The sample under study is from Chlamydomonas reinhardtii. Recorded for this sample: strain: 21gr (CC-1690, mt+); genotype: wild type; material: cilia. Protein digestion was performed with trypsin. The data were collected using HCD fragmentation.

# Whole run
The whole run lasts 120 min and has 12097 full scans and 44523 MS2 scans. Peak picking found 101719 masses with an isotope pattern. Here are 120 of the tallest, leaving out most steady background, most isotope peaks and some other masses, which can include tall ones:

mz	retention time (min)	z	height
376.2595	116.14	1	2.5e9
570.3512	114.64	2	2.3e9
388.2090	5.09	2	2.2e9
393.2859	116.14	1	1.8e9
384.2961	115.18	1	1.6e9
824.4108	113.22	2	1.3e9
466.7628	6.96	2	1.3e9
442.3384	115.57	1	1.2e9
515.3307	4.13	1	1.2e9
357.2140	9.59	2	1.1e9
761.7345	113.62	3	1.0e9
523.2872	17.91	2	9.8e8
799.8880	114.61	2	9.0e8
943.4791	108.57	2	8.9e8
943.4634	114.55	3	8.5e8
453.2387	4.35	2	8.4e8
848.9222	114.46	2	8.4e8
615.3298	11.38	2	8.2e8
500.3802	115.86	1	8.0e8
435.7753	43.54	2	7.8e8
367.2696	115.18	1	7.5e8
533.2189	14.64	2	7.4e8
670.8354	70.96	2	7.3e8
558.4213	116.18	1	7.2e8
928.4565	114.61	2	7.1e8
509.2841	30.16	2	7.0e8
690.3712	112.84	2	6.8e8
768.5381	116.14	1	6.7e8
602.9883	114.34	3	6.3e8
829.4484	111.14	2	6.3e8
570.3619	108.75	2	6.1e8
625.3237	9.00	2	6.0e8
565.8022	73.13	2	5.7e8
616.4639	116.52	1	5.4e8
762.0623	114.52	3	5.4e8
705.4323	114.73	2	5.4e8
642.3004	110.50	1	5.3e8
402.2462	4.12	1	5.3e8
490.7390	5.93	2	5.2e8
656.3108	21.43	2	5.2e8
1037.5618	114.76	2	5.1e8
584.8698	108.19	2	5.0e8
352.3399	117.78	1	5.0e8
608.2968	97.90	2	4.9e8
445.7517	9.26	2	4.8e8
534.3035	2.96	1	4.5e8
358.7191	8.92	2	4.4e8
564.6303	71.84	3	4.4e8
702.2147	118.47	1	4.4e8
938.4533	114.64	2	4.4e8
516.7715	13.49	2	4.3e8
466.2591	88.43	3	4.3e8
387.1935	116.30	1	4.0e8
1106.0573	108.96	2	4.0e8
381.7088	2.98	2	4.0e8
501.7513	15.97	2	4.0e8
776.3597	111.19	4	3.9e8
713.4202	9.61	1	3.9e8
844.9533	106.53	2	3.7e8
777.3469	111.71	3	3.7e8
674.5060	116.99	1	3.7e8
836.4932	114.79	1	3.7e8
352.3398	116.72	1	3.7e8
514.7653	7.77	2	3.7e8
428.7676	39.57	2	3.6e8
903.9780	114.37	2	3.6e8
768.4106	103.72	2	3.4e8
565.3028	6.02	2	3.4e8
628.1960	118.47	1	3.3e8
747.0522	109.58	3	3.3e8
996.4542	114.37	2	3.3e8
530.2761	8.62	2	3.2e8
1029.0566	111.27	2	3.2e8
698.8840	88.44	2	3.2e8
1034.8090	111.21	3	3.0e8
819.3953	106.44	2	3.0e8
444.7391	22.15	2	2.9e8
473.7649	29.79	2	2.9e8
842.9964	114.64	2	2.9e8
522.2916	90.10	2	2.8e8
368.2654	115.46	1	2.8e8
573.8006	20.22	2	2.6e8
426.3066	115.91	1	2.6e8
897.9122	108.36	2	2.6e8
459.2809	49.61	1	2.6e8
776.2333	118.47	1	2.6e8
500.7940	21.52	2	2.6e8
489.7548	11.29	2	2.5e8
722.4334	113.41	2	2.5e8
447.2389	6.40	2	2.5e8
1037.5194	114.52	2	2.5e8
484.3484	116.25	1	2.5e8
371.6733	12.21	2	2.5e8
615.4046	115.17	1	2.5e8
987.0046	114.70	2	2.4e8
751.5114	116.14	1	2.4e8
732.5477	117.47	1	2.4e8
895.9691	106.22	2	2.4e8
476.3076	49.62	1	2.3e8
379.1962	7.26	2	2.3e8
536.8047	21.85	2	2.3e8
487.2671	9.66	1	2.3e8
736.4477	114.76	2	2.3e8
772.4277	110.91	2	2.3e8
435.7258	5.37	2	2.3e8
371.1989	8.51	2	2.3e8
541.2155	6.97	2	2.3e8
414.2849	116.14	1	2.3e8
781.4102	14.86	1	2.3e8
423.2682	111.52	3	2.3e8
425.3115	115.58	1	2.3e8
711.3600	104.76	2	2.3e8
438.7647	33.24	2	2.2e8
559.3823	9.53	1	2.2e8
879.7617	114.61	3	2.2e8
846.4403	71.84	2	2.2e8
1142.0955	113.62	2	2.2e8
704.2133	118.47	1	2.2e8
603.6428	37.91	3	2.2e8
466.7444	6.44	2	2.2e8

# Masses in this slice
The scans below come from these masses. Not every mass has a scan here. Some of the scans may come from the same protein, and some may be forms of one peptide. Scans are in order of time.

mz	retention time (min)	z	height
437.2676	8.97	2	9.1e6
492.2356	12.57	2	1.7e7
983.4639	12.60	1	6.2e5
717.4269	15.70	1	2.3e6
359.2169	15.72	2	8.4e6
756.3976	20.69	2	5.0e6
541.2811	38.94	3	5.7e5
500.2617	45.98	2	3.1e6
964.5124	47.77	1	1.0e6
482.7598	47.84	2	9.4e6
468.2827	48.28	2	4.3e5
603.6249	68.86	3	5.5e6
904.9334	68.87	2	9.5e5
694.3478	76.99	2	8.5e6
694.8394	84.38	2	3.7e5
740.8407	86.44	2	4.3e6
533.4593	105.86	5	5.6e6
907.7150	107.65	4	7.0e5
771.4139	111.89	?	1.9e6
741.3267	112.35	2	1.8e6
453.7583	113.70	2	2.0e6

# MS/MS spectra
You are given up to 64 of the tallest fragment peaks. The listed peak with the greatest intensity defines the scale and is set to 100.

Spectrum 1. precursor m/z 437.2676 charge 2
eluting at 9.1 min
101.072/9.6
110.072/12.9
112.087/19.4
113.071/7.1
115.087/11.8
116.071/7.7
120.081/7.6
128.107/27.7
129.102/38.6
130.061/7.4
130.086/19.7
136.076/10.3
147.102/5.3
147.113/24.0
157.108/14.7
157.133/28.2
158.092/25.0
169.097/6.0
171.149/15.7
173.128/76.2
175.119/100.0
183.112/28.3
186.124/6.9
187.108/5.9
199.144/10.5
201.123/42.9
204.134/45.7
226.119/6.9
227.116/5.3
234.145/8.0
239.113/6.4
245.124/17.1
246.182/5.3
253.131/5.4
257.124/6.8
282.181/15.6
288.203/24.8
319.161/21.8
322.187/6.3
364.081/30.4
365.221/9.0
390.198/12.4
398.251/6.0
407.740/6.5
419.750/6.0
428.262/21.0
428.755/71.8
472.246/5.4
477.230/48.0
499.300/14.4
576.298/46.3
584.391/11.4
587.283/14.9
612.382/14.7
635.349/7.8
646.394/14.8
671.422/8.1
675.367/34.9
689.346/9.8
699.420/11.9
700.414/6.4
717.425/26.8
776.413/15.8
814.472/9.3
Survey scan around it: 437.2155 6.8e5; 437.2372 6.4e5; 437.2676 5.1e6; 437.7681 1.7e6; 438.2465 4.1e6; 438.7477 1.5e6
Interpretation: RAGLTLSR
Conf.: secure
Annotation:
101.072/9.6 unknown
110.072/12.9 unknown
112.087/19.4 Imm-R-NH3
113.071/7.1 unknown
115.087/11.8 unknown
116.071/7.7 unknown
120.081/7.6 unknown
128.107/27.7 unknown
129.102/38.6 unknown
130.061/7.4 unknown
130.086/19.7 unknown
136.076/10.3 unknown
147.102/5.3 unknown
147.113/24.0 unknown
157.108/14.7 y1-H2O
157.133/28.2 unknown
158.092/25.0 y1-NH3
169.097/6.0 unknown
171.149/15.7 unknown
173.128/76.2 unknown
175.119/100.0 y1
183.112/28.3 unknown
186.124/6.9 unknown
187.108/5.9 unknown
199.144/10.5 unknown
201.123/42.9 unknown
204.134/45.7 unknown
226.119/6.9 unknown
227.116/5.3 unknown
234.145/8.0 unknown
239.113/6.4 unknown
245.124/17.1 y2-NH3
246.182/5.3 unknown
253.131/5.4 unknown
257.124/6.8 unknown
282.181/15.6 unknown
288.203/24.8 unknown
319.161/21.8 unknown
322.187/6.3 unknown
364.081/30.4 unknown
365.221/9.0 unknown
390.198/12.4 unknown
398.251/6.0 b4
407.740/6.5 unknown
419.750/6.0 unknown
428.262/21.0 precursor-H2O++
428.755/71.8 precursor-NH3++
472.246/5.4 unknown
477.230/48.0 unknown
499.300/14.4 b5
576.298/46.3 unknown
584.391/11.4 a6
587.283/14.9 unknown
612.382/14.7 b6
635.349/7.8 unknown
646.394/14.8 y6
671.422/8.1 a7
675.367/34.9 unknown
689.346/9.8 unknown
699.420/11.9 b7
700.414/6.4 unknown
717.425/26.8 y7
776.413/15.8 unknown
814.472/9.3 unknown
Looks chimeric with: VTVVSADGK, charge 2, m/z 438.25; its peaks: y1 147.113, b2 201.123, y2 204.134, y3 319.161, y4 390.198, y5 477.230, y6 576.298, y7 675.367, y8 776.413

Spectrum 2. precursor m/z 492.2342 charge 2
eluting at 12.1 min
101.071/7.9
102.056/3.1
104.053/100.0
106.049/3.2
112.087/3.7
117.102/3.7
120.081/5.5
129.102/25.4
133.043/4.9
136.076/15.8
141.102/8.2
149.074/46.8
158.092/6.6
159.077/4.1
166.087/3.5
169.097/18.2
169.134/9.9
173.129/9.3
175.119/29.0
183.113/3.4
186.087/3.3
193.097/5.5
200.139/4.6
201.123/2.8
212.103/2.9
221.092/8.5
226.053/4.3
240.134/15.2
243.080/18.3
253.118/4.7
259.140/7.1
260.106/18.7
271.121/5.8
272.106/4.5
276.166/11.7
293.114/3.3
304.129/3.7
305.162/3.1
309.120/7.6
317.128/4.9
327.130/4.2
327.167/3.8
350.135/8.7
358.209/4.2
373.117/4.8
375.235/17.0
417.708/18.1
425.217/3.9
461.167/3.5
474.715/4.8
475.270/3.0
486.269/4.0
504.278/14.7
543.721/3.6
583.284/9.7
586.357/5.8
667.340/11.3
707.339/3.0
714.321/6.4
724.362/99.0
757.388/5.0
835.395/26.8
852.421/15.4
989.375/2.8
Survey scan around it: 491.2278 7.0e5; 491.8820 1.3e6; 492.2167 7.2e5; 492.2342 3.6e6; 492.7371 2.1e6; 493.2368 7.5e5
Interpretation: MQGYEVTR
Conf.: secure
Annotation:
101.071/7.9 Imm-Q
102.056/3.1 Imm-E
104.053/100.0 Imm-M
106.049/3.2 unknown
112.087/3.7 Imm-R-NH3
117.102/3.7 unknown
120.081/5.5 unknown
129.102/25.4 unknown
133.043/4.9 unknown
136.076/15.8 Imm-Y
141.102/8.2 unknown
149.074/46.8 unknown
158.092/6.6 y1-NH3
159.077/4.1 unknown
166.087/3.5 unknown
169.097/18.2 unknown
169.134/9.9 unknown
173.129/9.3 int. VT-CO
175.119/29.0 y1
183.113/3.4 int. VT-H2O
186.087/3.3 int. QG
193.097/5.5 int. GY-CO
200.139/4.6 unknown
201.123/2.8 int. VT
212.103/2.9 unknown
221.092/8.5 int. GY
226.053/4.3 unknown
240.134/15.2 unknown
243.080/18.3 b2-NH3
253.118/4.7 unknown
259.140/7.1 y2-NH3
260.106/18.7 b2
271.121/5.8 unknown
272.106/4.5 unknown
276.166/11.7 y2
293.114/3.3 int. YE
304.129/3.7 unknown
305.162/3.1 unknown
309.120/7.6 unknown
317.128/4.9 b3
327.130/4.2 unknown
327.167/3.8 unknown
350.135/8.7 int. GYE
358.209/4.2 y3-NH3
373.117/4.8 unknown
375.235/17.0 y3
417.708/18.1 y7-H2O++
425.217/3.9 unknown
461.167/3.5 unknown
474.715/4.8 unknown
475.270/3.0 unknown
486.269/4.0 y4-H2O
504.278/14.7 y4
543.721/3.6 unknown
583.284/9.7 unknown
586.357/5.8 unknown
667.340/11.3 y5
707.339/3.0 y6-NH3
714.321/6.4 unknown
724.362/99.0 y6
757.388/5.0 unknown
835.395/26.8 y7-NH3
852.421/15.4 y7
989.375/2.8 unknown
Looks chimeric with: VC[+57.0215]KPC[+57.0215]DMGTYSR, charge 3, m/z 491.88; its peaks: y3 425.217, y5 583.284, y6 714.321, y8 989.375

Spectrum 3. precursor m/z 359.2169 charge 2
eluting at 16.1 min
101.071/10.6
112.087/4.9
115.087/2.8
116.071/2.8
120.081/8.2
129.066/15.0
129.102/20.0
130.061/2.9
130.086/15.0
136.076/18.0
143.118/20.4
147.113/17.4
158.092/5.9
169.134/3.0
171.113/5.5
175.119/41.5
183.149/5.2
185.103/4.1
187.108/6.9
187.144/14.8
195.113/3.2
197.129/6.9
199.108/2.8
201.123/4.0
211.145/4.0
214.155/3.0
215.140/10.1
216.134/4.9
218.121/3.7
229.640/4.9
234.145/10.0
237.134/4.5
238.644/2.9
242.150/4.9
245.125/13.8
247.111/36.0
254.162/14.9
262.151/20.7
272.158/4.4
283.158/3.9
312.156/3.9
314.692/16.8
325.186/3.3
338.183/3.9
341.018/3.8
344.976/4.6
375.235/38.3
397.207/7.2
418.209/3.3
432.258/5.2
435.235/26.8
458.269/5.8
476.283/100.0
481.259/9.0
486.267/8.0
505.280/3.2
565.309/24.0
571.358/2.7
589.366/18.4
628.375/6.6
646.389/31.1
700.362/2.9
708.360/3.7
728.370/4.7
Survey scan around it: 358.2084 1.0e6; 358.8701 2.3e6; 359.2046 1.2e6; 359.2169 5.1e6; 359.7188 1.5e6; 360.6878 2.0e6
Against scan 1, this peptide measures about 156.10 Da lighter. Shared peaks include that scan's y1 and y6. Moved by the same mass: that scan's b4 to 242.150 (b3 here).
Interpretation: AGLTLSR
Conf.: secure
Annotation:
101.071/10.6 a2
112.087/4.9 Imm-R-NH3
115.087/2.8 unknown
116.071/2.8 unknown
120.081/8.2 unknown
129.066/15.0 b2
129.102/20.0 unknown
130.061/2.9 unknown
130.086/15.0 unknown
136.076/18.0 unknown
143.118/20.4 int. GL-CO
147.113/17.4 unknown
158.092/5.9 y1-NH3
169.134/3.0 unknown
171.113/5.5 int. GL
175.119/41.5 y1
183.149/5.2 unknown
185.103/4.1 unknown
187.108/6.9 unknown
187.144/14.8 int. LT-CO
195.113/3.2 unknown
197.129/6.9 int. LT-H2O
199.108/2.8 unknown
201.123/4.0 int. LS
211.145/4.0 unknown
214.155/3.0 a3
215.140/10.1 int. LT
216.134/4.9 unknown
218.121/3.7 unknown
229.640/4.9 y4-H2O++
234.145/10.0 unknown
237.134/4.5 unknown
238.644/2.9 y4++
242.150/4.9 b3
245.125/13.8 y2-NH3
247.111/36.0 unknown
254.162/14.9 unknown
262.151/20.7 y2
272.158/4.4 int. GLT
283.158/3.9 unknown
312.156/3.9 unknown
314.692/16.8 y6-H2O++
325.186/3.3 b4-H2O
338.183/3.9 unknown
341.018/3.8 unknown
344.976/4.6 unknown
375.235/38.3 y3
397.207/7.2 unknown
418.209/3.3 unknown
432.258/5.2 unknown
435.235/26.8 unknown
458.269/5.8 y4-H2O
476.283/100.0 y4
481.259/9.0 unknown
486.267/8.0 unknown
505.280/3.2 unknown
565.309/24.0 unknown
571.358/2.7 y5-H2O
589.366/18.4 y5
628.375/6.6 y6-H2O
646.389/31.1 y6
700.362/2.9 unknown
708.360/3.7 unknown
728.370/4.7 unknown

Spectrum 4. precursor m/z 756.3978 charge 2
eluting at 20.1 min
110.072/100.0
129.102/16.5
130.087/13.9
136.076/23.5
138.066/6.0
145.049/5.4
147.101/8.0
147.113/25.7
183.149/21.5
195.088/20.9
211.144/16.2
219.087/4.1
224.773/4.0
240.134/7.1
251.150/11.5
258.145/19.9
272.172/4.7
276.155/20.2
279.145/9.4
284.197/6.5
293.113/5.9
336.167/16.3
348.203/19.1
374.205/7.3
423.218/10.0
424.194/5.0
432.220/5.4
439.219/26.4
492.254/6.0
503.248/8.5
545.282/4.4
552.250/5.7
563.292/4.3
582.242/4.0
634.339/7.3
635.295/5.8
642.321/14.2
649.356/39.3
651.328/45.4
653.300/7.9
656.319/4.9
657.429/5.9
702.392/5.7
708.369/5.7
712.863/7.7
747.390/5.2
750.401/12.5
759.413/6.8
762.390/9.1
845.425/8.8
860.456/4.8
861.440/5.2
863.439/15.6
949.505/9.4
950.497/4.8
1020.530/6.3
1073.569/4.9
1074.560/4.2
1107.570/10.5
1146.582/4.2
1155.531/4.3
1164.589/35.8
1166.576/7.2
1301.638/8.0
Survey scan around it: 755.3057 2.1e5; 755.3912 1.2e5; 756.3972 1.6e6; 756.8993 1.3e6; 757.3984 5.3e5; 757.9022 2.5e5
Interpretation: unidentified

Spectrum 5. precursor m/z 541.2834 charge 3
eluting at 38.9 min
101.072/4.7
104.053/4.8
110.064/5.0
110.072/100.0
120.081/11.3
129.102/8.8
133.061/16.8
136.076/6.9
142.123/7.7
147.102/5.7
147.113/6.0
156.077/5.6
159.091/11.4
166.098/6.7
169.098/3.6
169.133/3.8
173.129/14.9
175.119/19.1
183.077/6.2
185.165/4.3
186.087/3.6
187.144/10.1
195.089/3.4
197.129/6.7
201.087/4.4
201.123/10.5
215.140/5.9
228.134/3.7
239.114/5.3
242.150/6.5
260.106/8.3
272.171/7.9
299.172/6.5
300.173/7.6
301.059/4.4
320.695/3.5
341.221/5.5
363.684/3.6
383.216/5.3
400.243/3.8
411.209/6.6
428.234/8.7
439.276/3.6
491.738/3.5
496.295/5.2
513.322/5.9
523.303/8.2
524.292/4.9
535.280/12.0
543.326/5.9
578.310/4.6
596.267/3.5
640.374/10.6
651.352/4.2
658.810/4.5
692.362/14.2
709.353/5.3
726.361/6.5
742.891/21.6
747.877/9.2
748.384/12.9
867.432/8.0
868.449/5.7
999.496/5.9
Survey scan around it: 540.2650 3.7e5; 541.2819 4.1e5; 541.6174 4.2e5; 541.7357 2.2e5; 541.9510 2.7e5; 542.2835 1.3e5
Interpretation: HTVERPMMPPGTIR
Conf.: secure
Annotation:
101.072/4.7 unknown
104.053/4.8 Imm-M
110.064/5.0 unknown
110.072/100.0 Imm-H
120.081/11.3 unknown
129.102/8.8 unknown
133.061/16.8 unknown
136.076/6.9 unknown
142.123/7.7 unknown
147.102/5.7 unknown
147.113/6.0 unknown
156.077/5.6 unknown
159.091/11.4 unknown
166.098/6.7 unknown
169.098/3.6 unknown
169.133/3.8 unknown
173.129/14.9 int. TV-CO
175.119/19.1 y1
183.077/6.2 unknown
185.165/4.3 unknown
186.087/3.6 unknown
187.144/10.1 int. TI-CO
195.089/3.4 unknown
197.129/6.7 int. TI-H2O
201.087/4.4 unknown
201.123/10.5 int. TV
215.140/5.9 int. TI
228.134/3.7 unknown
239.114/5.3 b2
242.150/6.5 unknown
260.106/8.3 unknown
272.171/7.9 y5++
299.172/6.5 unknown
300.173/7.6 unknown
301.059/4.4 unknown
320.695/3.5 y6++
341.221/5.5 unknown
363.684/3.6 unknown
383.216/5.3 unknown
400.243/3.8 unknown
411.209/6.6 unknown
428.234/8.7 unknown
439.276/3.6 unknown
491.738/3.5 b8++
496.295/5.2 unknown
513.322/5.9 unknown
523.303/8.2 unknown
524.292/4.9 unknown
535.280/12.0 precursor-H2O+++
543.326/5.9 y5
578.310/4.6 y10++
596.267/3.5 unknown
640.374/10.6 y6
651.352/4.2 unknown
658.810/4.5 b12-H2O++
692.362/14.2 y12++
709.353/5.3 unknown
726.361/6.5 unknown
742.891/21.6 y13++
747.877/9.2 unknown
748.384/12.9 unknown
867.432/8.0 unknown
868.449/5.7 unknown
999.496/5.9 y9

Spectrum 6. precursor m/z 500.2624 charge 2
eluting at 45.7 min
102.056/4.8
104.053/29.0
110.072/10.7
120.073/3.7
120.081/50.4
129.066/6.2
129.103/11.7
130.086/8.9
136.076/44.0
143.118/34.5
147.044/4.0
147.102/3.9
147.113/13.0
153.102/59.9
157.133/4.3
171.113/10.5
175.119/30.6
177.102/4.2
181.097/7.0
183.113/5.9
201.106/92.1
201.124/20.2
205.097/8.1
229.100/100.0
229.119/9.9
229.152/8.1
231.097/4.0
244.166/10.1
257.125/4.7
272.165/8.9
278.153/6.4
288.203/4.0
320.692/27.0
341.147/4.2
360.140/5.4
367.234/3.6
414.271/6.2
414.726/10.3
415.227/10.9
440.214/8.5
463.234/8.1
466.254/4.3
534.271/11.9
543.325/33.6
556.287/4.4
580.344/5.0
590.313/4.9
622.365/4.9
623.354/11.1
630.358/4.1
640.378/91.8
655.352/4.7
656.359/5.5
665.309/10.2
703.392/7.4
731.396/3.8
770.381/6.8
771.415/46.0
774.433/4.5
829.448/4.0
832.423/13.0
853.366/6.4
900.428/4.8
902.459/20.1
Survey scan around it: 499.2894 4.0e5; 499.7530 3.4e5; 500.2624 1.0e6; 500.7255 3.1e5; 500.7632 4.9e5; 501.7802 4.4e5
Against scan 5, this peptide measures about 622.32 Da lighter. Recurring here: that scan's y1, y5, y5++, y6 and y6++.
Interpretation: PMMPPGTIR
Conf.: secure
Annotation:
102.056/4.8 unknown
104.053/29.0 Imm-M
110.072/10.7 unknown
120.073/3.7 unknown
120.081/50.4 unknown
129.066/6.2 unknown
129.103/11.7 unknown
130.086/8.9 unknown
136.076/44.0 unknown
143.118/34.5 unknown
147.044/4.0 unknown
147.102/3.9 unknown
147.113/13.0 unknown
153.102/59.9 unknown
157.133/4.3 unknown
171.113/10.5 unknown
175.119/30.6 y1
177.102/4.2 unknown
181.097/7.0 unknown
183.113/5.9 unknown
201.106/92.1 a2
201.124/20.2 unknown
205.097/8.1 unknown
229.100/100.0 b2
229.119/9.9 unknown
229.152/8.1 unknown
231.097/4.0 unknown
244.166/10.1 unknown
257.125/4.7 unknown
272.165/8.9 y5++
278.153/6.4 unknown
288.203/4.0 y2
320.692/27.0 y6++
341.147/4.2 unknown
360.140/5.4 b3
367.234/3.6 unknown
414.271/6.2 unknown
414.726/10.3 unknown
415.227/10.9 unknown
440.214/8.5 unknown
463.234/8.1 unknown
466.254/4.3 unknown
534.271/11.9 unknown
543.325/33.6 y5
556.287/4.4 unknown
580.344/5.0 unknown
590.313/4.9 unknown
622.365/4.9 y6-H2O
623.354/11.1 y6-NH3
630.358/4.1 unknown
640.378/91.8 y6
655.352/4.7 unknown
656.359/5.5 unknown
665.309/10.2 unknown
703.392/7.4 unknown
731.396/3.8 unknown
770.381/6.8 unknown
771.415/46.0 y7
774.433/4.5 unknown
829.448/4.0 unknown
832.423/13.0 unknown
853.366/6.4 unknown
900.428/4.8 unknown
902.459/20.1 y8

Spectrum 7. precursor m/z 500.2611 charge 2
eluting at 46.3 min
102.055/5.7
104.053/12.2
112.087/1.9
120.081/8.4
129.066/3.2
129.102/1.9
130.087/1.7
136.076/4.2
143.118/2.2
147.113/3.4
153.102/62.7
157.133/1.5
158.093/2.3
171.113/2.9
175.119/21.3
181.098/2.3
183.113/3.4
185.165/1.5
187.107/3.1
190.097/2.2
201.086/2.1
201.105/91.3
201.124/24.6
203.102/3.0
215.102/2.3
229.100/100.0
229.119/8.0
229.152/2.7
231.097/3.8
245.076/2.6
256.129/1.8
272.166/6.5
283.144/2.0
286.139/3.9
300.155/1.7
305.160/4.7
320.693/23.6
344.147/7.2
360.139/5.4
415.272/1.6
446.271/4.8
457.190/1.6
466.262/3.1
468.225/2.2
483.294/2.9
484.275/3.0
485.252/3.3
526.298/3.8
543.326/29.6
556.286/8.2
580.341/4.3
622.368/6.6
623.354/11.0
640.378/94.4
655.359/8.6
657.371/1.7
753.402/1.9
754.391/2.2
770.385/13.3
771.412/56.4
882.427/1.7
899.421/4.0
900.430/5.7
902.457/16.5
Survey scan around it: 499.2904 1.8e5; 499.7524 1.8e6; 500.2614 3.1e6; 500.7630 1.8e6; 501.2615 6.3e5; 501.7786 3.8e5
Same precursor as scan 6. Shared peaks include that scan's b3, y1, y5, y5++, y6, y6++, y7 and y8.
Interpretation: PMMPPGTIR
Conf.: secure
Annotation:
102.055/5.7 unknown
104.053/12.2 Imm-M
112.087/1.9 Imm-R-NH3
120.081/8.4 unknown
129.066/3.2 unknown
129.102/1.9 unknown
130.087/1.7 unknown
136.076/4.2 unknown
143.118/2.2 unknown
147.113/3.4 unknown
153.102/62.7 unknown
157.133/1.5 unknown
158.093/2.3 y1-NH3
171.113/2.9 unknown
175.119/21.3 y1
181.098/2.3 unknown
183.113/3.4 unknown
185.165/1.5 unknown
187.107/3.1 unknown
190.097/2.2 unknown
201.086/2.1 unknown
201.105/91.3 a2
201.124/24.6 unknown
203.102/3.0 unknown
215.102/2.3 unknown
229.100/100.0 b2
229.119/8.0 unknown
229.152/2.7 unknown
231.097/3.8 unknown
245.076/2.6 unknown
256.129/1.8 int. PGT
272.166/6.5 y5++
283.144/2.0 unknown
286.139/3.9 unknown
300.155/1.7 unknown
305.160/4.7 unknown
320.693/23.6 y6++
344.147/7.2 unknown
360.139/5.4 b3
415.272/1.6 unknown
446.271/4.8 y4
457.190/1.6 b4
466.262/3.1 unknown
468.225/2.2 unknown
483.294/2.9 unknown
484.275/3.0 unknown
485.252/3.3 unknown
526.298/3.8 y5-NH3
543.326/29.6 y5
556.286/8.2 unknown
580.341/4.3 unknown
622.368/6.6 y6-H2O
623.354/11.0 y6-NH3
640.378/94.4 y6
655.359/8.6 unknown
657.371/1.7 unknown
753.402/1.9 y7-H2O
754.391/2.2 y7-NH3
770.385/13.3 unknown
771.412/56.4 y7
882.427/1.7 unknown
899.421/4.0 unknown
900.430/5.7 unknown
902.457/16.5 y8

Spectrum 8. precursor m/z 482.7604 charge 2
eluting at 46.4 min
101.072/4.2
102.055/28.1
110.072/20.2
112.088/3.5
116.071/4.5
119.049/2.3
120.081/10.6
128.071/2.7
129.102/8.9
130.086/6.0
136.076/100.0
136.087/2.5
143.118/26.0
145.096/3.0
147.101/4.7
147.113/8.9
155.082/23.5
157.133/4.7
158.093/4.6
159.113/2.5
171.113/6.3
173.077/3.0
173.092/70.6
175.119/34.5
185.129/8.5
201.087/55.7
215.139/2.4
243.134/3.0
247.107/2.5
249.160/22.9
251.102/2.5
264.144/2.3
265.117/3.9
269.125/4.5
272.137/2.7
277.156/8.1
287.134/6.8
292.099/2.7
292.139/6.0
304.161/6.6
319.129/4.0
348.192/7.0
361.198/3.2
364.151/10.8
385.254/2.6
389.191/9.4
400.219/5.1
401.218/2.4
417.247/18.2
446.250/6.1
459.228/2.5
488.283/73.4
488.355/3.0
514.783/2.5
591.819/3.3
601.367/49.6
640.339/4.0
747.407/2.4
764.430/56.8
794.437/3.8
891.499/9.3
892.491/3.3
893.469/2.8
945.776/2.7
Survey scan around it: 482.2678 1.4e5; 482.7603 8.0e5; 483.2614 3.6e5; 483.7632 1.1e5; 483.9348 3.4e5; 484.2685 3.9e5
Interpretation: AEYLALER
Conf.: secure
Annotation:
101.072/4.2 unknown
102.055/28.1 Imm-E
110.072/20.2 unknown
112.088/3.5 Imm-R-NH3
116.071/4.5 unknown
119.049/2.3 unknown
120.081/10.6 unknown
128.071/2.7 unknown
129.102/8.9 unknown
130.086/6.0 unknown
136.076/100.0 Imm-Y
136.087/2.5 unknown
143.118/26.0 unknown
145.096/3.0 unknown
147.101/4.7 unknown
147.113/8.9 unknown
155.082/23.5 unknown
157.133/4.7 int. LA-CO
158.093/4.6 y1-NH3
159.113/2.5 unknown
171.113/6.3 unknown
173.077/3.0 unknown
173.092/70.6 a2
175.119/34.5 y1
185.129/8.5 int. LA
201.087/55.7 b2
215.139/2.4 int. LE-CO
243.134/3.0 int. LE
247.107/2.5 unknown
249.160/22.9 int. YL-CO
251.102/2.5 unknown
264.144/2.3 unknown
265.117/3.9 unknown
269.125/4.5 unknown
272.137/2.7 unknown
277.156/8.1 int. YL
287.134/6.8 y2-NH3
292.099/2.7 unknown
292.139/6.0 unknown
304.161/6.6 y2
319.129/4.0 unknown
348.192/7.0 int. YLA
361.198/3.2 unknown
364.151/10.8 b3
385.254/2.6 unknown
389.191/9.4 unknown
400.219/5.1 y3-NH3
401.218/2.4 unknown
417.247/18.2 y3
446.250/6.1 unknown
459.228/2.5 b4-H2O
488.283/73.4 y4
488.355/3.0 unknown
514.783/2.5 unknown
591.819/3.3 unknown
601.367/49.6 y5
640.339/4.0 unknown
747.407/2.4 y6-NH3
764.430/56.8 y6
794.437/3.8 unknown
891.499/9.3 unknown
892.491/3.3 unknown
893.469/2.8 y7
945.776/2.7 unknown

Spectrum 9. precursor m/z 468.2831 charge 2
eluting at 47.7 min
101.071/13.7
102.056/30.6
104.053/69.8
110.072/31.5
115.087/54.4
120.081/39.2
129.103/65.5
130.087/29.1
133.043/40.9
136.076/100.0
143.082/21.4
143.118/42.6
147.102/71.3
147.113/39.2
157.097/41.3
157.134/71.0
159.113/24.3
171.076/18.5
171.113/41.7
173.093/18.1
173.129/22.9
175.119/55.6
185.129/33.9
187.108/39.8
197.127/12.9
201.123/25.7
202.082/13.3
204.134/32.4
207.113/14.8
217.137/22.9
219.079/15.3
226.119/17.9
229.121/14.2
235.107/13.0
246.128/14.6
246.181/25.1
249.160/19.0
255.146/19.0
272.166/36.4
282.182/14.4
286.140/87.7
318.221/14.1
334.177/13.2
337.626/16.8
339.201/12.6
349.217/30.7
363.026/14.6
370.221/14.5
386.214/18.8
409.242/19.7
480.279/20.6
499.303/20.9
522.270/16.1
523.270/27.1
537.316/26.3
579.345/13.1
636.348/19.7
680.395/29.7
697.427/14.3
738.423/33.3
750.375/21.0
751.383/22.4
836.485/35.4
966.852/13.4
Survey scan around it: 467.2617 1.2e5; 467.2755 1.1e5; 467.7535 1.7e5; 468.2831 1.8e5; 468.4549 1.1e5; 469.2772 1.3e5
Interpretation: VGVTVAYVK
Conf.: secure
Annotation:
101.071/13.7 unknown
102.056/30.6 unknown
104.053/69.8 unknown
110.072/31.5 unknown
115.087/54.4 unknown
120.081/39.2 unknown
129.103/65.5 a2
130.087/29.1 y1-NH3
133.043/40.9 unknown
136.076/100.0 Imm-Y
143.082/21.4 unknown
143.118/42.6 unknown
147.102/71.3 unknown
147.113/39.2 y1
157.097/41.3 b2
157.134/71.0 unknown
159.113/24.3 unknown
171.076/18.5 unknown
171.113/41.7 unknown
173.093/18.1 unknown
173.129/22.9 unknown
175.119/55.6 unknown
185.129/33.9 unknown
187.108/39.8 unknown
197.127/12.9 unknown
201.123/25.7 unknown
202.082/13.3 unknown
204.134/32.4 unknown
207.113/14.8 unknown
217.137/22.9 unknown
219.079/15.3 unknown
226.119/17.9 unknown
229.121/14.2 unknown
235.107/13.0 unknown
246.128/14.6 unknown
246.181/25.1 y2
249.160/19.0 unknown
255.146/19.0 unknown
272.166/36.4 unknown
282.182/14.4 unknown
286.140/87.7 unknown
318.221/14.1 unknown
334.177/13.2 int. VAY
337.626/16.8 unknown
339.201/12.6 b4-H2O
349.217/30.7 unknown
363.026/14.6 unknown
370.221/14.5 unknown
386.214/18.8 unknown
409.242/19.7 y3
480.279/20.6 y4
499.303/20.9 unknown
522.270/16.1 unknown
523.270/27.1 unknown
537.316/26.3 unknown
579.345/13.1 y5
636.348/19.7 unknown
680.395/29.7 y6
697.427/14.3 unknown
738.423/33.3 unknown
750.375/21.0 unknown
751.383/22.4 unknown
836.485/35.4 y8
966.852/13.4 unknown

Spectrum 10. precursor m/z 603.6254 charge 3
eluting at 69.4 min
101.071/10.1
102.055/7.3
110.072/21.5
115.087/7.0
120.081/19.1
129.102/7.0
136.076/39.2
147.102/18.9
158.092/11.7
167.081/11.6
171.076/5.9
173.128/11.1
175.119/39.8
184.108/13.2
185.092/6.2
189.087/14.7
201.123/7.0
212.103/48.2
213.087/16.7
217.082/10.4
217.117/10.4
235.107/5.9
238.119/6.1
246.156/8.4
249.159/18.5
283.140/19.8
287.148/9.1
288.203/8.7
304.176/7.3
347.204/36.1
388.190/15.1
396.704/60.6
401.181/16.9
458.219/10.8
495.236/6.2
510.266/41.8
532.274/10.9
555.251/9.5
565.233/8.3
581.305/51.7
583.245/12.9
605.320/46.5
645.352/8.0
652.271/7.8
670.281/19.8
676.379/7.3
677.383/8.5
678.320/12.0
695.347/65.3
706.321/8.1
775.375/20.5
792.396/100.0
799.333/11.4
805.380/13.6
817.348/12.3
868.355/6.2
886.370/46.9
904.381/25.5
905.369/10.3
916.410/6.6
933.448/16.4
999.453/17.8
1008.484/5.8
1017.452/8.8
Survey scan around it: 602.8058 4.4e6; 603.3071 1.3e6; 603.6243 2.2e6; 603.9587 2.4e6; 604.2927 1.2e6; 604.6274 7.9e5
Interpretation: SEQTHSFSLPNAYTAR
Conf.: secure
Annotation:
101.071/10.1 Imm-Q
102.055/7.3 Imm-E
110.072/21.5 Imm-H
115.087/7.0 unknown
120.081/19.1 Imm-F
129.102/7.0 unknown
136.076/39.2 Imm-Y
147.102/18.9 unknown
158.092/11.7 y1-NH3
167.081/11.6 unknown
171.076/5.9 unknown
173.128/11.1 int. SL-CO
175.119/39.8 y1
184.108/13.2 int. PN-CO
185.092/6.2 unknown
189.087/14.7 a2
201.123/7.0 int. SL
212.103/48.2 int. PN
213.087/16.7 unknown
217.082/10.4 b2
217.117/10.4 unknown
235.107/5.9 int. SF
238.119/6.1 unknown
246.156/8.4 y2
249.159/18.5 unknown
283.140/19.8 int. PNA
287.148/9.1 unknown
288.203/8.7 unknown
304.176/7.3 unknown
347.204/36.1 y3
388.190/15.1 y7-NH3++
396.704/60.6 y7++
401.181/16.9 unknown
458.219/10.8 unknown
495.236/6.2 unknown
510.266/41.8 y4
532.274/10.9 unknown
555.251/9.5 a5
565.233/8.3 b5-H2O
581.305/51.7 y5
583.245/12.9 b5
605.320/46.5 unknown
645.352/8.0 unknown
652.271/7.8 b6-H2O
670.281/19.8 b6
676.379/7.3 unknown
677.383/8.5 unknown
678.320/12.0 y6-NH3
695.347/65.3 y6
706.321/8.1 unknown
775.375/20.5 y7-NH3
792.396/100.0 y7
799.333/11.4 b7-H2O
805.380/13.6 unknown
817.348/12.3 b7
868.355/6.2 unknown
886.370/46.9 b8-H2O
904.381/25.5 b8
905.369/10.3 unknown
916.410/6.6 unknown
933.448/16.4 unknown
999.453/17.8 b9-H2O
1008.484/5.8 unknown
1017.452/8.8 unknown

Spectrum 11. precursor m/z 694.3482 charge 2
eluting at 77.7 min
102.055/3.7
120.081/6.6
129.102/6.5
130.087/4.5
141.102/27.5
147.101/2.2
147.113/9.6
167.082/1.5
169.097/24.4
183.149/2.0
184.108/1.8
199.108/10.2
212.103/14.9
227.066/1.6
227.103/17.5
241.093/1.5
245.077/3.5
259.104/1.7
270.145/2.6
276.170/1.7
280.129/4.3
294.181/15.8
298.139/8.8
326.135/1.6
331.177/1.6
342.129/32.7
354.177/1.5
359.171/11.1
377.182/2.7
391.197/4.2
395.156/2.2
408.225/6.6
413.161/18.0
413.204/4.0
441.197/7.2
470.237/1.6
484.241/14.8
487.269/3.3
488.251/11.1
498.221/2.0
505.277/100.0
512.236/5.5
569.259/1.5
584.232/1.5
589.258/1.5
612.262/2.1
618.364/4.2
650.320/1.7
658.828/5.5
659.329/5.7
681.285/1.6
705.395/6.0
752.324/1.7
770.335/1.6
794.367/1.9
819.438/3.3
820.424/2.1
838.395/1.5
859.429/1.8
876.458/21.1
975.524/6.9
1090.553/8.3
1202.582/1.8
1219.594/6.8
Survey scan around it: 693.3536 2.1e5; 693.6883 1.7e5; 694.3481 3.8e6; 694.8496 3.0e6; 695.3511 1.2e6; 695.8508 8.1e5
Interpretation: APEDVGNSIPNFK
Conf.: secure
Annotation:
102.055/3.7 Imm-E
120.081/6.6 Imm-F
129.102/6.5 y1-H2O
130.087/4.5 y1-NH3
141.102/27.5 a2
147.101/2.2 unknown
147.113/9.6 y1
167.082/1.5 unknown
169.097/24.4 b2
183.149/2.0 unknown
184.108/1.8 int. PN-CO
199.108/10.2 int. PE-CO
212.103/14.9 int. PN
227.066/1.6 int. ED-H2O
227.103/17.5 int. PE
241.093/1.5 int. GNS-H2O
245.077/3.5 int. ED
259.104/1.7 int. GNS
270.145/2.6 a3
276.170/1.7 y2-H2O
280.129/4.3 b3-H2O
294.181/15.8 y2
298.139/8.8 b3
326.135/1.6 unknown
331.177/1.6 unknown
342.129/32.7 int. PED
354.177/1.5 unknown
359.171/11.1 int. PNF
377.182/2.7 unknown
391.197/4.2 y3-NH3
395.156/2.2 b4-H2O
408.225/6.6 y3
413.161/18.0 b4
413.204/4.0 unknown
441.197/7.2 int. PEDV
470.237/1.6 unknown
484.241/14.8 a5
487.269/3.3 y4-H2O
488.251/11.1 y4-NH3
498.221/2.0 int. PEDVG
505.277/100.0 y4
512.236/5.5 b5
569.259/1.5 b6
584.232/1.5 unknown
589.258/1.5 unknown
612.262/2.1 int. PEDVGN
618.364/4.2 y5
650.320/1.7 y12-NH3++
658.828/5.5 y12++
659.329/5.7 y12++ M+1
681.285/1.6 unknown
705.395/6.0 y6
752.324/1.7 b8-H2O
770.335/1.6 b8
794.367/1.9 unknown
819.438/3.3 y7
820.424/2.1 unknown
838.395/1.5 unknown
859.429/1.8 y8-NH3
876.458/21.1 y8
975.524/6.9 y9
1090.553/8.3 y10
1202.582/1.8 y11-NH3
1219.594/6.8 y11

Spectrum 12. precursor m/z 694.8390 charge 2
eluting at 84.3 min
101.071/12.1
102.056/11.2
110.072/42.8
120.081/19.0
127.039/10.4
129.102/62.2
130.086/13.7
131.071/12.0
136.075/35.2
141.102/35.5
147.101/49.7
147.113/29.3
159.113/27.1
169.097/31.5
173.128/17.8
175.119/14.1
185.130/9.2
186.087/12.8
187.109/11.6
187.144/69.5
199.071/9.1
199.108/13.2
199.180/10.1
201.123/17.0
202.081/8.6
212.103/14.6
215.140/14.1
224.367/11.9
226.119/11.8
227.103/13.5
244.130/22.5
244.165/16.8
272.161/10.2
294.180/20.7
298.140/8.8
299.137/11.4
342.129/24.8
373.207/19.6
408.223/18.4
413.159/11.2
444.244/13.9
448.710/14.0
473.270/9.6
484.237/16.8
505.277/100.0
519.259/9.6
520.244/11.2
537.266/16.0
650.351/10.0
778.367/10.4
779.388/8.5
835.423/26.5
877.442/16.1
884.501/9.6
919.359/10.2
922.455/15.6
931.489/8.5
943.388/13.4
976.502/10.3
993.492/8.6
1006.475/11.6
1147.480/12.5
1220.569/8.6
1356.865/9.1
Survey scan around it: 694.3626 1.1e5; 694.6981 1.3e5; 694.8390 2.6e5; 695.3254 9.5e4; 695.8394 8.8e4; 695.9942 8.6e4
Compared with scan 11, the neutral mass is about 0.98 Da heavier. Recurring here: that scan's b2, b3, b4, y1, y2, y3 and y4. Shifted by that mass: that scan's y8 to 877.442, y9 to 976.502, y11 to 1220.569.
Interpretation: APEDVGN[+0.9840]SIPNFK
Conf.: probable
Annotation:
101.071/12.1 unknown
102.056/11.2 Imm-E
110.072/42.8 unknown
120.081/19.0 Imm-F
127.039/10.4 unknown
129.102/62.2 y1-H2O
130.086/13.7 y1-NH3
131.071/12.0 unknown
136.075/35.2 unknown
141.102/35.5 a2
147.101/49.7 unknown
147.113/29.3 y1
159.113/27.1 unknown
169.097/31.5 b2
173.128/17.8 unknown
175.119/14.1 unknown
185.130/9.2 unknown
186.087/12.8 unknown
187.109/11.6 unknown
187.144/69.5 unknown
199.071/9.1 unknown
199.108/13.2 unknown
199.180/10.1 unknown
201.123/17.0 unknown
202.081/8.6 unknown
212.103/14.6 unknown
215.140/14.1 unknown
224.367/11.9 unknown
226.119/11.8 unknown
227.103/13.5 unknown
244.130/22.5 unknown
244.165/16.8 unknown
272.161/10.2 unknown
294.180/20.7 y2
298.140/8.8 b3
299.137/11.4 unknown
342.129/24.8 int. PED
373.207/19.6 unknown
408.223/18.4 y3
413.159/11.2 b4
444.244/13.9 unknown
448.710/14.0 unknown
473.270/9.6 unknown
484.237/16.8 unknown
505.277/100.0 y4
519.259/9.6 unknown
520.244/11.2 unknown
537.266/16.0 y10-H2O++
650.351/10.0 unknown
778.367/10.4 unknown
779.388/8.5 unknown
835.423/26.5 unknown
877.442/16.1 y8
884.501/9.6 unknown
919.359/10.2 unknown
922.455/15.6 unknown
931.489/8.5 unknown
943.388/13.4 unknown
976.502/10.3 y9
993.492/8.6 unknown
1006.475/11.6 unknown
1147.480/12.5 unknown
1220.569/8.6 y11
1356.865/9.1 unknown

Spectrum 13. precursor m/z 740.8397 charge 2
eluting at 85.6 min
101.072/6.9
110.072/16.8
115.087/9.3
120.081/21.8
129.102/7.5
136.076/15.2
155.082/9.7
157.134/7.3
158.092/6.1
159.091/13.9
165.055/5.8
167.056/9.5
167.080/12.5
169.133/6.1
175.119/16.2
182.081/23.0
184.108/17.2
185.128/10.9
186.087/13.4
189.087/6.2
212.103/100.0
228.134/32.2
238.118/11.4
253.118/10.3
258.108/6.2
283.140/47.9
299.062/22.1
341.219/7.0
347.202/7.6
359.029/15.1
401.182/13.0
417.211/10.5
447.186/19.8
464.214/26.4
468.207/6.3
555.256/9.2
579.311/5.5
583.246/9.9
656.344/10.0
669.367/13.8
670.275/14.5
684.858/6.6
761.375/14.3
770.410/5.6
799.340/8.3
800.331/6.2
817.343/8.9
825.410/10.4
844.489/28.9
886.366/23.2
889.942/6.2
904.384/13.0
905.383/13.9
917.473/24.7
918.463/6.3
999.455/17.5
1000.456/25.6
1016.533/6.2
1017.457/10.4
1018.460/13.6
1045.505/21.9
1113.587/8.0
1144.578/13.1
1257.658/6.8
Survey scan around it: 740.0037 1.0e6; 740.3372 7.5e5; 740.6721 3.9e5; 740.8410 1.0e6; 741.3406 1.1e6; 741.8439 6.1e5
Relative to scan 10, the neutral mass is about 328.19 Da lighter. The peaks in common include that scan's b5, b6, b7 and b8. Shifted by that mass: scan 10's y4 to 182.081 (y1 here), y5 to 253.118 (y2 here), y7 to 464.214 (y4 here).
Interpretation: SEQTHSFSLPNAY
Conf.: secure
Annotation:
101.072/6.9 Imm-Q
110.072/16.8 Imm-H
115.087/9.3 unknown
120.081/21.8 Imm-F
129.102/7.5 unknown
136.076/15.2 Imm-Y
155.082/9.7 unknown
157.134/7.3 unknown
158.092/6.1 unknown
159.091/13.9 unknown
165.055/5.8 unknown
167.056/9.5 unknown
167.080/12.5 unknown
169.133/6.1 unknown
175.119/16.2 unknown
182.081/23.0 y1
184.108/17.2 unknown
185.128/10.9 unknown
186.087/13.4 unknown
189.087/6.2 a2
212.103/100.0 unknown
228.134/32.2 unknown
238.118/11.4 unknown
253.118/10.3 y2
258.108/6.2 unknown
283.140/47.9 int. PNA
299.062/22.1 unknown
341.219/7.0 unknown
347.202/7.6 unknown
359.029/15.1 unknown
401.182/13.0 unknown
417.211/10.5 unknown
447.186/19.8 y4-NH3
464.214/26.4 y4
468.207/6.3 unknown
555.256/9.2 unknown
579.311/5.5 unknown
583.246/9.9 b5
656.344/10.0 unknown
669.367/13.8 unknown
670.275/14.5 b6
684.858/6.6 unknown
761.375/14.3 unknown
770.410/5.6 unknown
799.340/8.3 b7-H2O
800.331/6.2 b7-NH3
817.343/8.9 b7
825.410/10.4 unknown
844.489/28.9 unknown
886.366/23.2 b8-H2O
889.942/6.2 unknown
904.384/13.0 b8
905.383/13.9 b8 M+1
917.473/24.7 unknown
918.463/6.3 unknown
999.455/17.5 b9-H2O
1000.456/25.6 unknown
1016.533/6.2 unknown
1017.457/10.4 b9
1018.460/13.6 y9-NH3
1045.505/21.9 unknown
1113.587/8.0 unknown
1144.578/13.1 unknown
1257.658/6.8 unknown

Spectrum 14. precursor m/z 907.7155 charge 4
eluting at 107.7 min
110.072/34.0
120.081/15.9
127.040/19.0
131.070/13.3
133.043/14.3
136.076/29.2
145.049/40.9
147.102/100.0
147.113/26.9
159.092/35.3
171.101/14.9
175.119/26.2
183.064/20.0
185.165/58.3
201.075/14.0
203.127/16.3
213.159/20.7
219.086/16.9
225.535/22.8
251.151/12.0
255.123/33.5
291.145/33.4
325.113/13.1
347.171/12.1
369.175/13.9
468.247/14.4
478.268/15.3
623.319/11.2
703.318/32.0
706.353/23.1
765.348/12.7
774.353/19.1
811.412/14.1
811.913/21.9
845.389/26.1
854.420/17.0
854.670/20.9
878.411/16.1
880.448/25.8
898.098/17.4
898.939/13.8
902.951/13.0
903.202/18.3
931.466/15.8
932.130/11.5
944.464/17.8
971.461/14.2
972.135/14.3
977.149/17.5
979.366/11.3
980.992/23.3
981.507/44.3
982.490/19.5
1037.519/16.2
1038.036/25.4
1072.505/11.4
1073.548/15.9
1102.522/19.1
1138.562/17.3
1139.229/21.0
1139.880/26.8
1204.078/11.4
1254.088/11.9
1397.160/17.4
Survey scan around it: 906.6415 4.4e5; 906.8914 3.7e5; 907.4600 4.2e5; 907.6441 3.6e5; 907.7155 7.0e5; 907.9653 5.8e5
Interpretation: VLN[+0.9840]GTIVHTGGATEMAITTHHTVERPMMPPGTIR at M+1
Conf.: uncertain
Annotation:
110.072/34.0 Imm-H
120.081/15.9 unknown
127.040/19.0 unknown
131.070/13.3 unknown
133.043/14.3 unknown
136.076/29.2 unknown
145.049/40.9 unknown
147.102/100.0 unknown
147.113/26.9 unknown
159.092/35.3 unknown
171.101/14.9 unknown
175.119/26.2 y1
183.064/20.0 unknown
185.165/58.3 a2
201.075/14.0 unknown
203.127/16.3 unknown
213.159/20.7 b2
219.086/16.9 unknown
225.535/22.8 unknown
251.151/12.0 unknown
255.123/33.5 unknown
291.145/33.4 unknown
325.113/13.1 unknown
347.171/12.1 unknown
369.175/13.9 unknown
468.247/14.4 b5-H2O
478.268/15.3 unknown
623.319/11.2 unknown
703.318/32.0 unknown
706.353/23.1 unknown
765.348/12.7 unknown
774.353/19.1 unknown
811.412/14.1 y14++
811.913/21.9 y14++ M+1
845.389/26.1 unknown
854.420/17.0 y32++++
854.670/20.9 y32++++ M+1
878.411/16.1 unknown
880.448/25.8 unknown
898.098/17.4 unknown
898.939/13.8 unknown
902.951/13.0 precursor-H2O++++
903.202/18.3 precursor-NH3++++
931.466/15.8 y26+++
932.130/11.5 unknown
944.464/17.8 unknown
971.461/14.2 unknown
972.135/14.3 unknown
977.149/17.5 y27+++
979.366/11.3 unknown
980.992/23.3 y17++
981.507/44.3 y9-H2O
982.490/19.5 y9-NH3
1037.519/16.2 y18++
1038.036/25.4 unknown
1072.505/11.4 unknown
1073.548/15.9 unknown
1102.522/19.1 unknown
1138.562/17.3 y20++
1139.229/21.0 unknown
1139.880/26.8 unknown
1204.078/11.4 unknown
1254.088/11.9 unknown
1397.160/17.4 unknown

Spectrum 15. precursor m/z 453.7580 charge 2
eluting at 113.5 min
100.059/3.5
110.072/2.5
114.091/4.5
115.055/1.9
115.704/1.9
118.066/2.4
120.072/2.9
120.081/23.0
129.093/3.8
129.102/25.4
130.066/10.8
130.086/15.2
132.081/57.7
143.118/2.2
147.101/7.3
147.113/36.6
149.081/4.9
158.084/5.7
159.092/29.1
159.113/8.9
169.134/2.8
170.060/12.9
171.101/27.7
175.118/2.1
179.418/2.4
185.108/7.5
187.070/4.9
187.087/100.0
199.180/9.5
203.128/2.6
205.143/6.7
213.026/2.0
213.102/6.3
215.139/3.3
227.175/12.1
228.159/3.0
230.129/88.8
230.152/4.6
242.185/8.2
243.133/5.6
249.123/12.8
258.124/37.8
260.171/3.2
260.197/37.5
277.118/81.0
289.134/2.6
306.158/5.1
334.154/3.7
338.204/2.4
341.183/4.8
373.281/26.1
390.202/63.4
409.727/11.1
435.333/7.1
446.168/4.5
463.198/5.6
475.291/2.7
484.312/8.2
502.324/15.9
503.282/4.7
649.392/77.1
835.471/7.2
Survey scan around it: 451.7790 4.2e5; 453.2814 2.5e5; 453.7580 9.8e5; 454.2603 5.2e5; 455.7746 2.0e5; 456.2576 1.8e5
Interpretation: AWFELLK
Conf.: secure
Annotation:
100.059/3.5 unknown
110.072/2.5 unknown
114.091/4.5 unknown
115.055/1.9 unknown
115.704/1.9 unknown
118.066/2.4 unknown
120.072/2.9 unknown
120.081/23.0 Imm-F
129.093/3.8 unknown
129.102/25.4 y1-H2O
130.066/10.8 unknown
130.086/15.2 y1-NH3
132.081/57.7 unknown
143.118/2.2 unknown
147.101/7.3 unknown
147.113/36.6 y1
149.081/4.9 unknown
158.084/5.7 unknown
159.092/29.1 Imm-W
159.113/8.9 unknown
169.134/2.8 unknown
170.060/12.9 unknown
171.101/27.7 unknown
175.118/2.1 unknown
179.418/2.4 unknown
185.108/7.5 unknown
187.070/4.9 unknown
187.087/100.0 unknown
199.180/9.5 int. LL-CO
203.128/2.6 unknown
205.143/6.7 unknown
213.026/2.0 unknown
213.102/6.3 unknown
215.139/3.3 int. EL-CO
227.175/12.1 int. LL
228.159/3.0 unknown
230.129/88.8 a2
230.152/4.6 unknown
242.185/8.2 y2-H2O
243.133/5.6 int. EL
249.123/12.8 int. FE-CO
258.124/37.8 b2
260.171/3.2 unknown
260.197/37.5 y2
277.118/81.0 int. FE
289.134/2.6 unknown
306.158/5.1 int. WF-CO
334.154/3.7 int. WF
338.204/2.4 unknown
341.183/4.8 unknown
373.281/26.1 y3
390.202/63.4 int. FEL
409.727/11.1 y6-NH3++
435.333/7.1 unknown
446.168/4.5 unknown
463.198/5.6 int. WFE
475.291/2.7 unknown
484.312/8.2 y4-H2O
502.324/15.9 y4
503.282/4.7 unknown
649.392/77.1 y5
835.471/7.2 y6

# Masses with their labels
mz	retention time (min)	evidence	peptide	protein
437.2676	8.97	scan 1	RAGLTLSR	Uncharacterized protein (A0A2K3DZF0)
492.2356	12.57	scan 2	MQGYEVTR	Uncharacterized protein (A0A2K3DZF0)
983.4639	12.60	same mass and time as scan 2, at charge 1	MQGYEVTR	Uncharacterized protein (A0A2K3DZF0)
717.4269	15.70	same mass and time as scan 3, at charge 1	AGLTLSR	Uncharacterized protein (A0A2K3DZF0)
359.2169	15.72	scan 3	AGLTLSR	Uncharacterized protein (A0A2K3DZF0)
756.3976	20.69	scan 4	unassigned	-
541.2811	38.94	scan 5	HTVERPMMPPGTIR	Uncharacterized protein (A0A2K3DZF0)
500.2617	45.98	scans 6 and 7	PMMPPGTIR	Uncharacterized protein (A0A2K3DZF0)
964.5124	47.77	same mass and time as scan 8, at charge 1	AEYLALER	Uncharacterized protein (A0A2K3DZF0)
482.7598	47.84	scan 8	AEYLALER	Uncharacterized protein (A0A2K3DZF0)
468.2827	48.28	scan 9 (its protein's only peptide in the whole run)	VGVTVAYVK	Uncharacterized protein (A8IVK8) (rests on one peptide)
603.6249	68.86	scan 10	SEQTHSFSLPNAYTAR	Uncharacterized protein (A0A2K3DZF0)
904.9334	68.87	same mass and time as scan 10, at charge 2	SEQTHSFSLPNAYTAR	Uncharacterized protein (A0A2K3DZF0)
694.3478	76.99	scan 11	APEDVGNSIPNFK	Uncharacterized protein (A0A2K3DZF0)
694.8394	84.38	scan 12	APEDVGN[+0.9840]SIPNFK	Uncharacterized protein (A0A2K3DZF0)
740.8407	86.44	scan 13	SEQTHSFSLPNAY	Uncharacterized protein (A0A2K3DZF0)
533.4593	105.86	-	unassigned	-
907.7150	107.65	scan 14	VLN[+0.9840]GTIVHTGGATEMAITTHHTVERPMMPPGTIR at M+1 (uncertain)	Uncharacterized protein (A0A2K3DZF0), if the peptide is right
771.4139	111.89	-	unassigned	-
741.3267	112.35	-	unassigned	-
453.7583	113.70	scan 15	AWFELLK	IFT27

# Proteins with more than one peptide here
- Scans 1, 2, 3, 5, 6, 7, 8, 10, 11, 12 and 13: 9 peptides of Uncharacterized protein (CHLRE_03g200700v5, A0A2K3DZF0). These scans cover residues 15-35, 51-66, 87-100 and 161-176 of its 214 residues. Scan 14 may belong here too.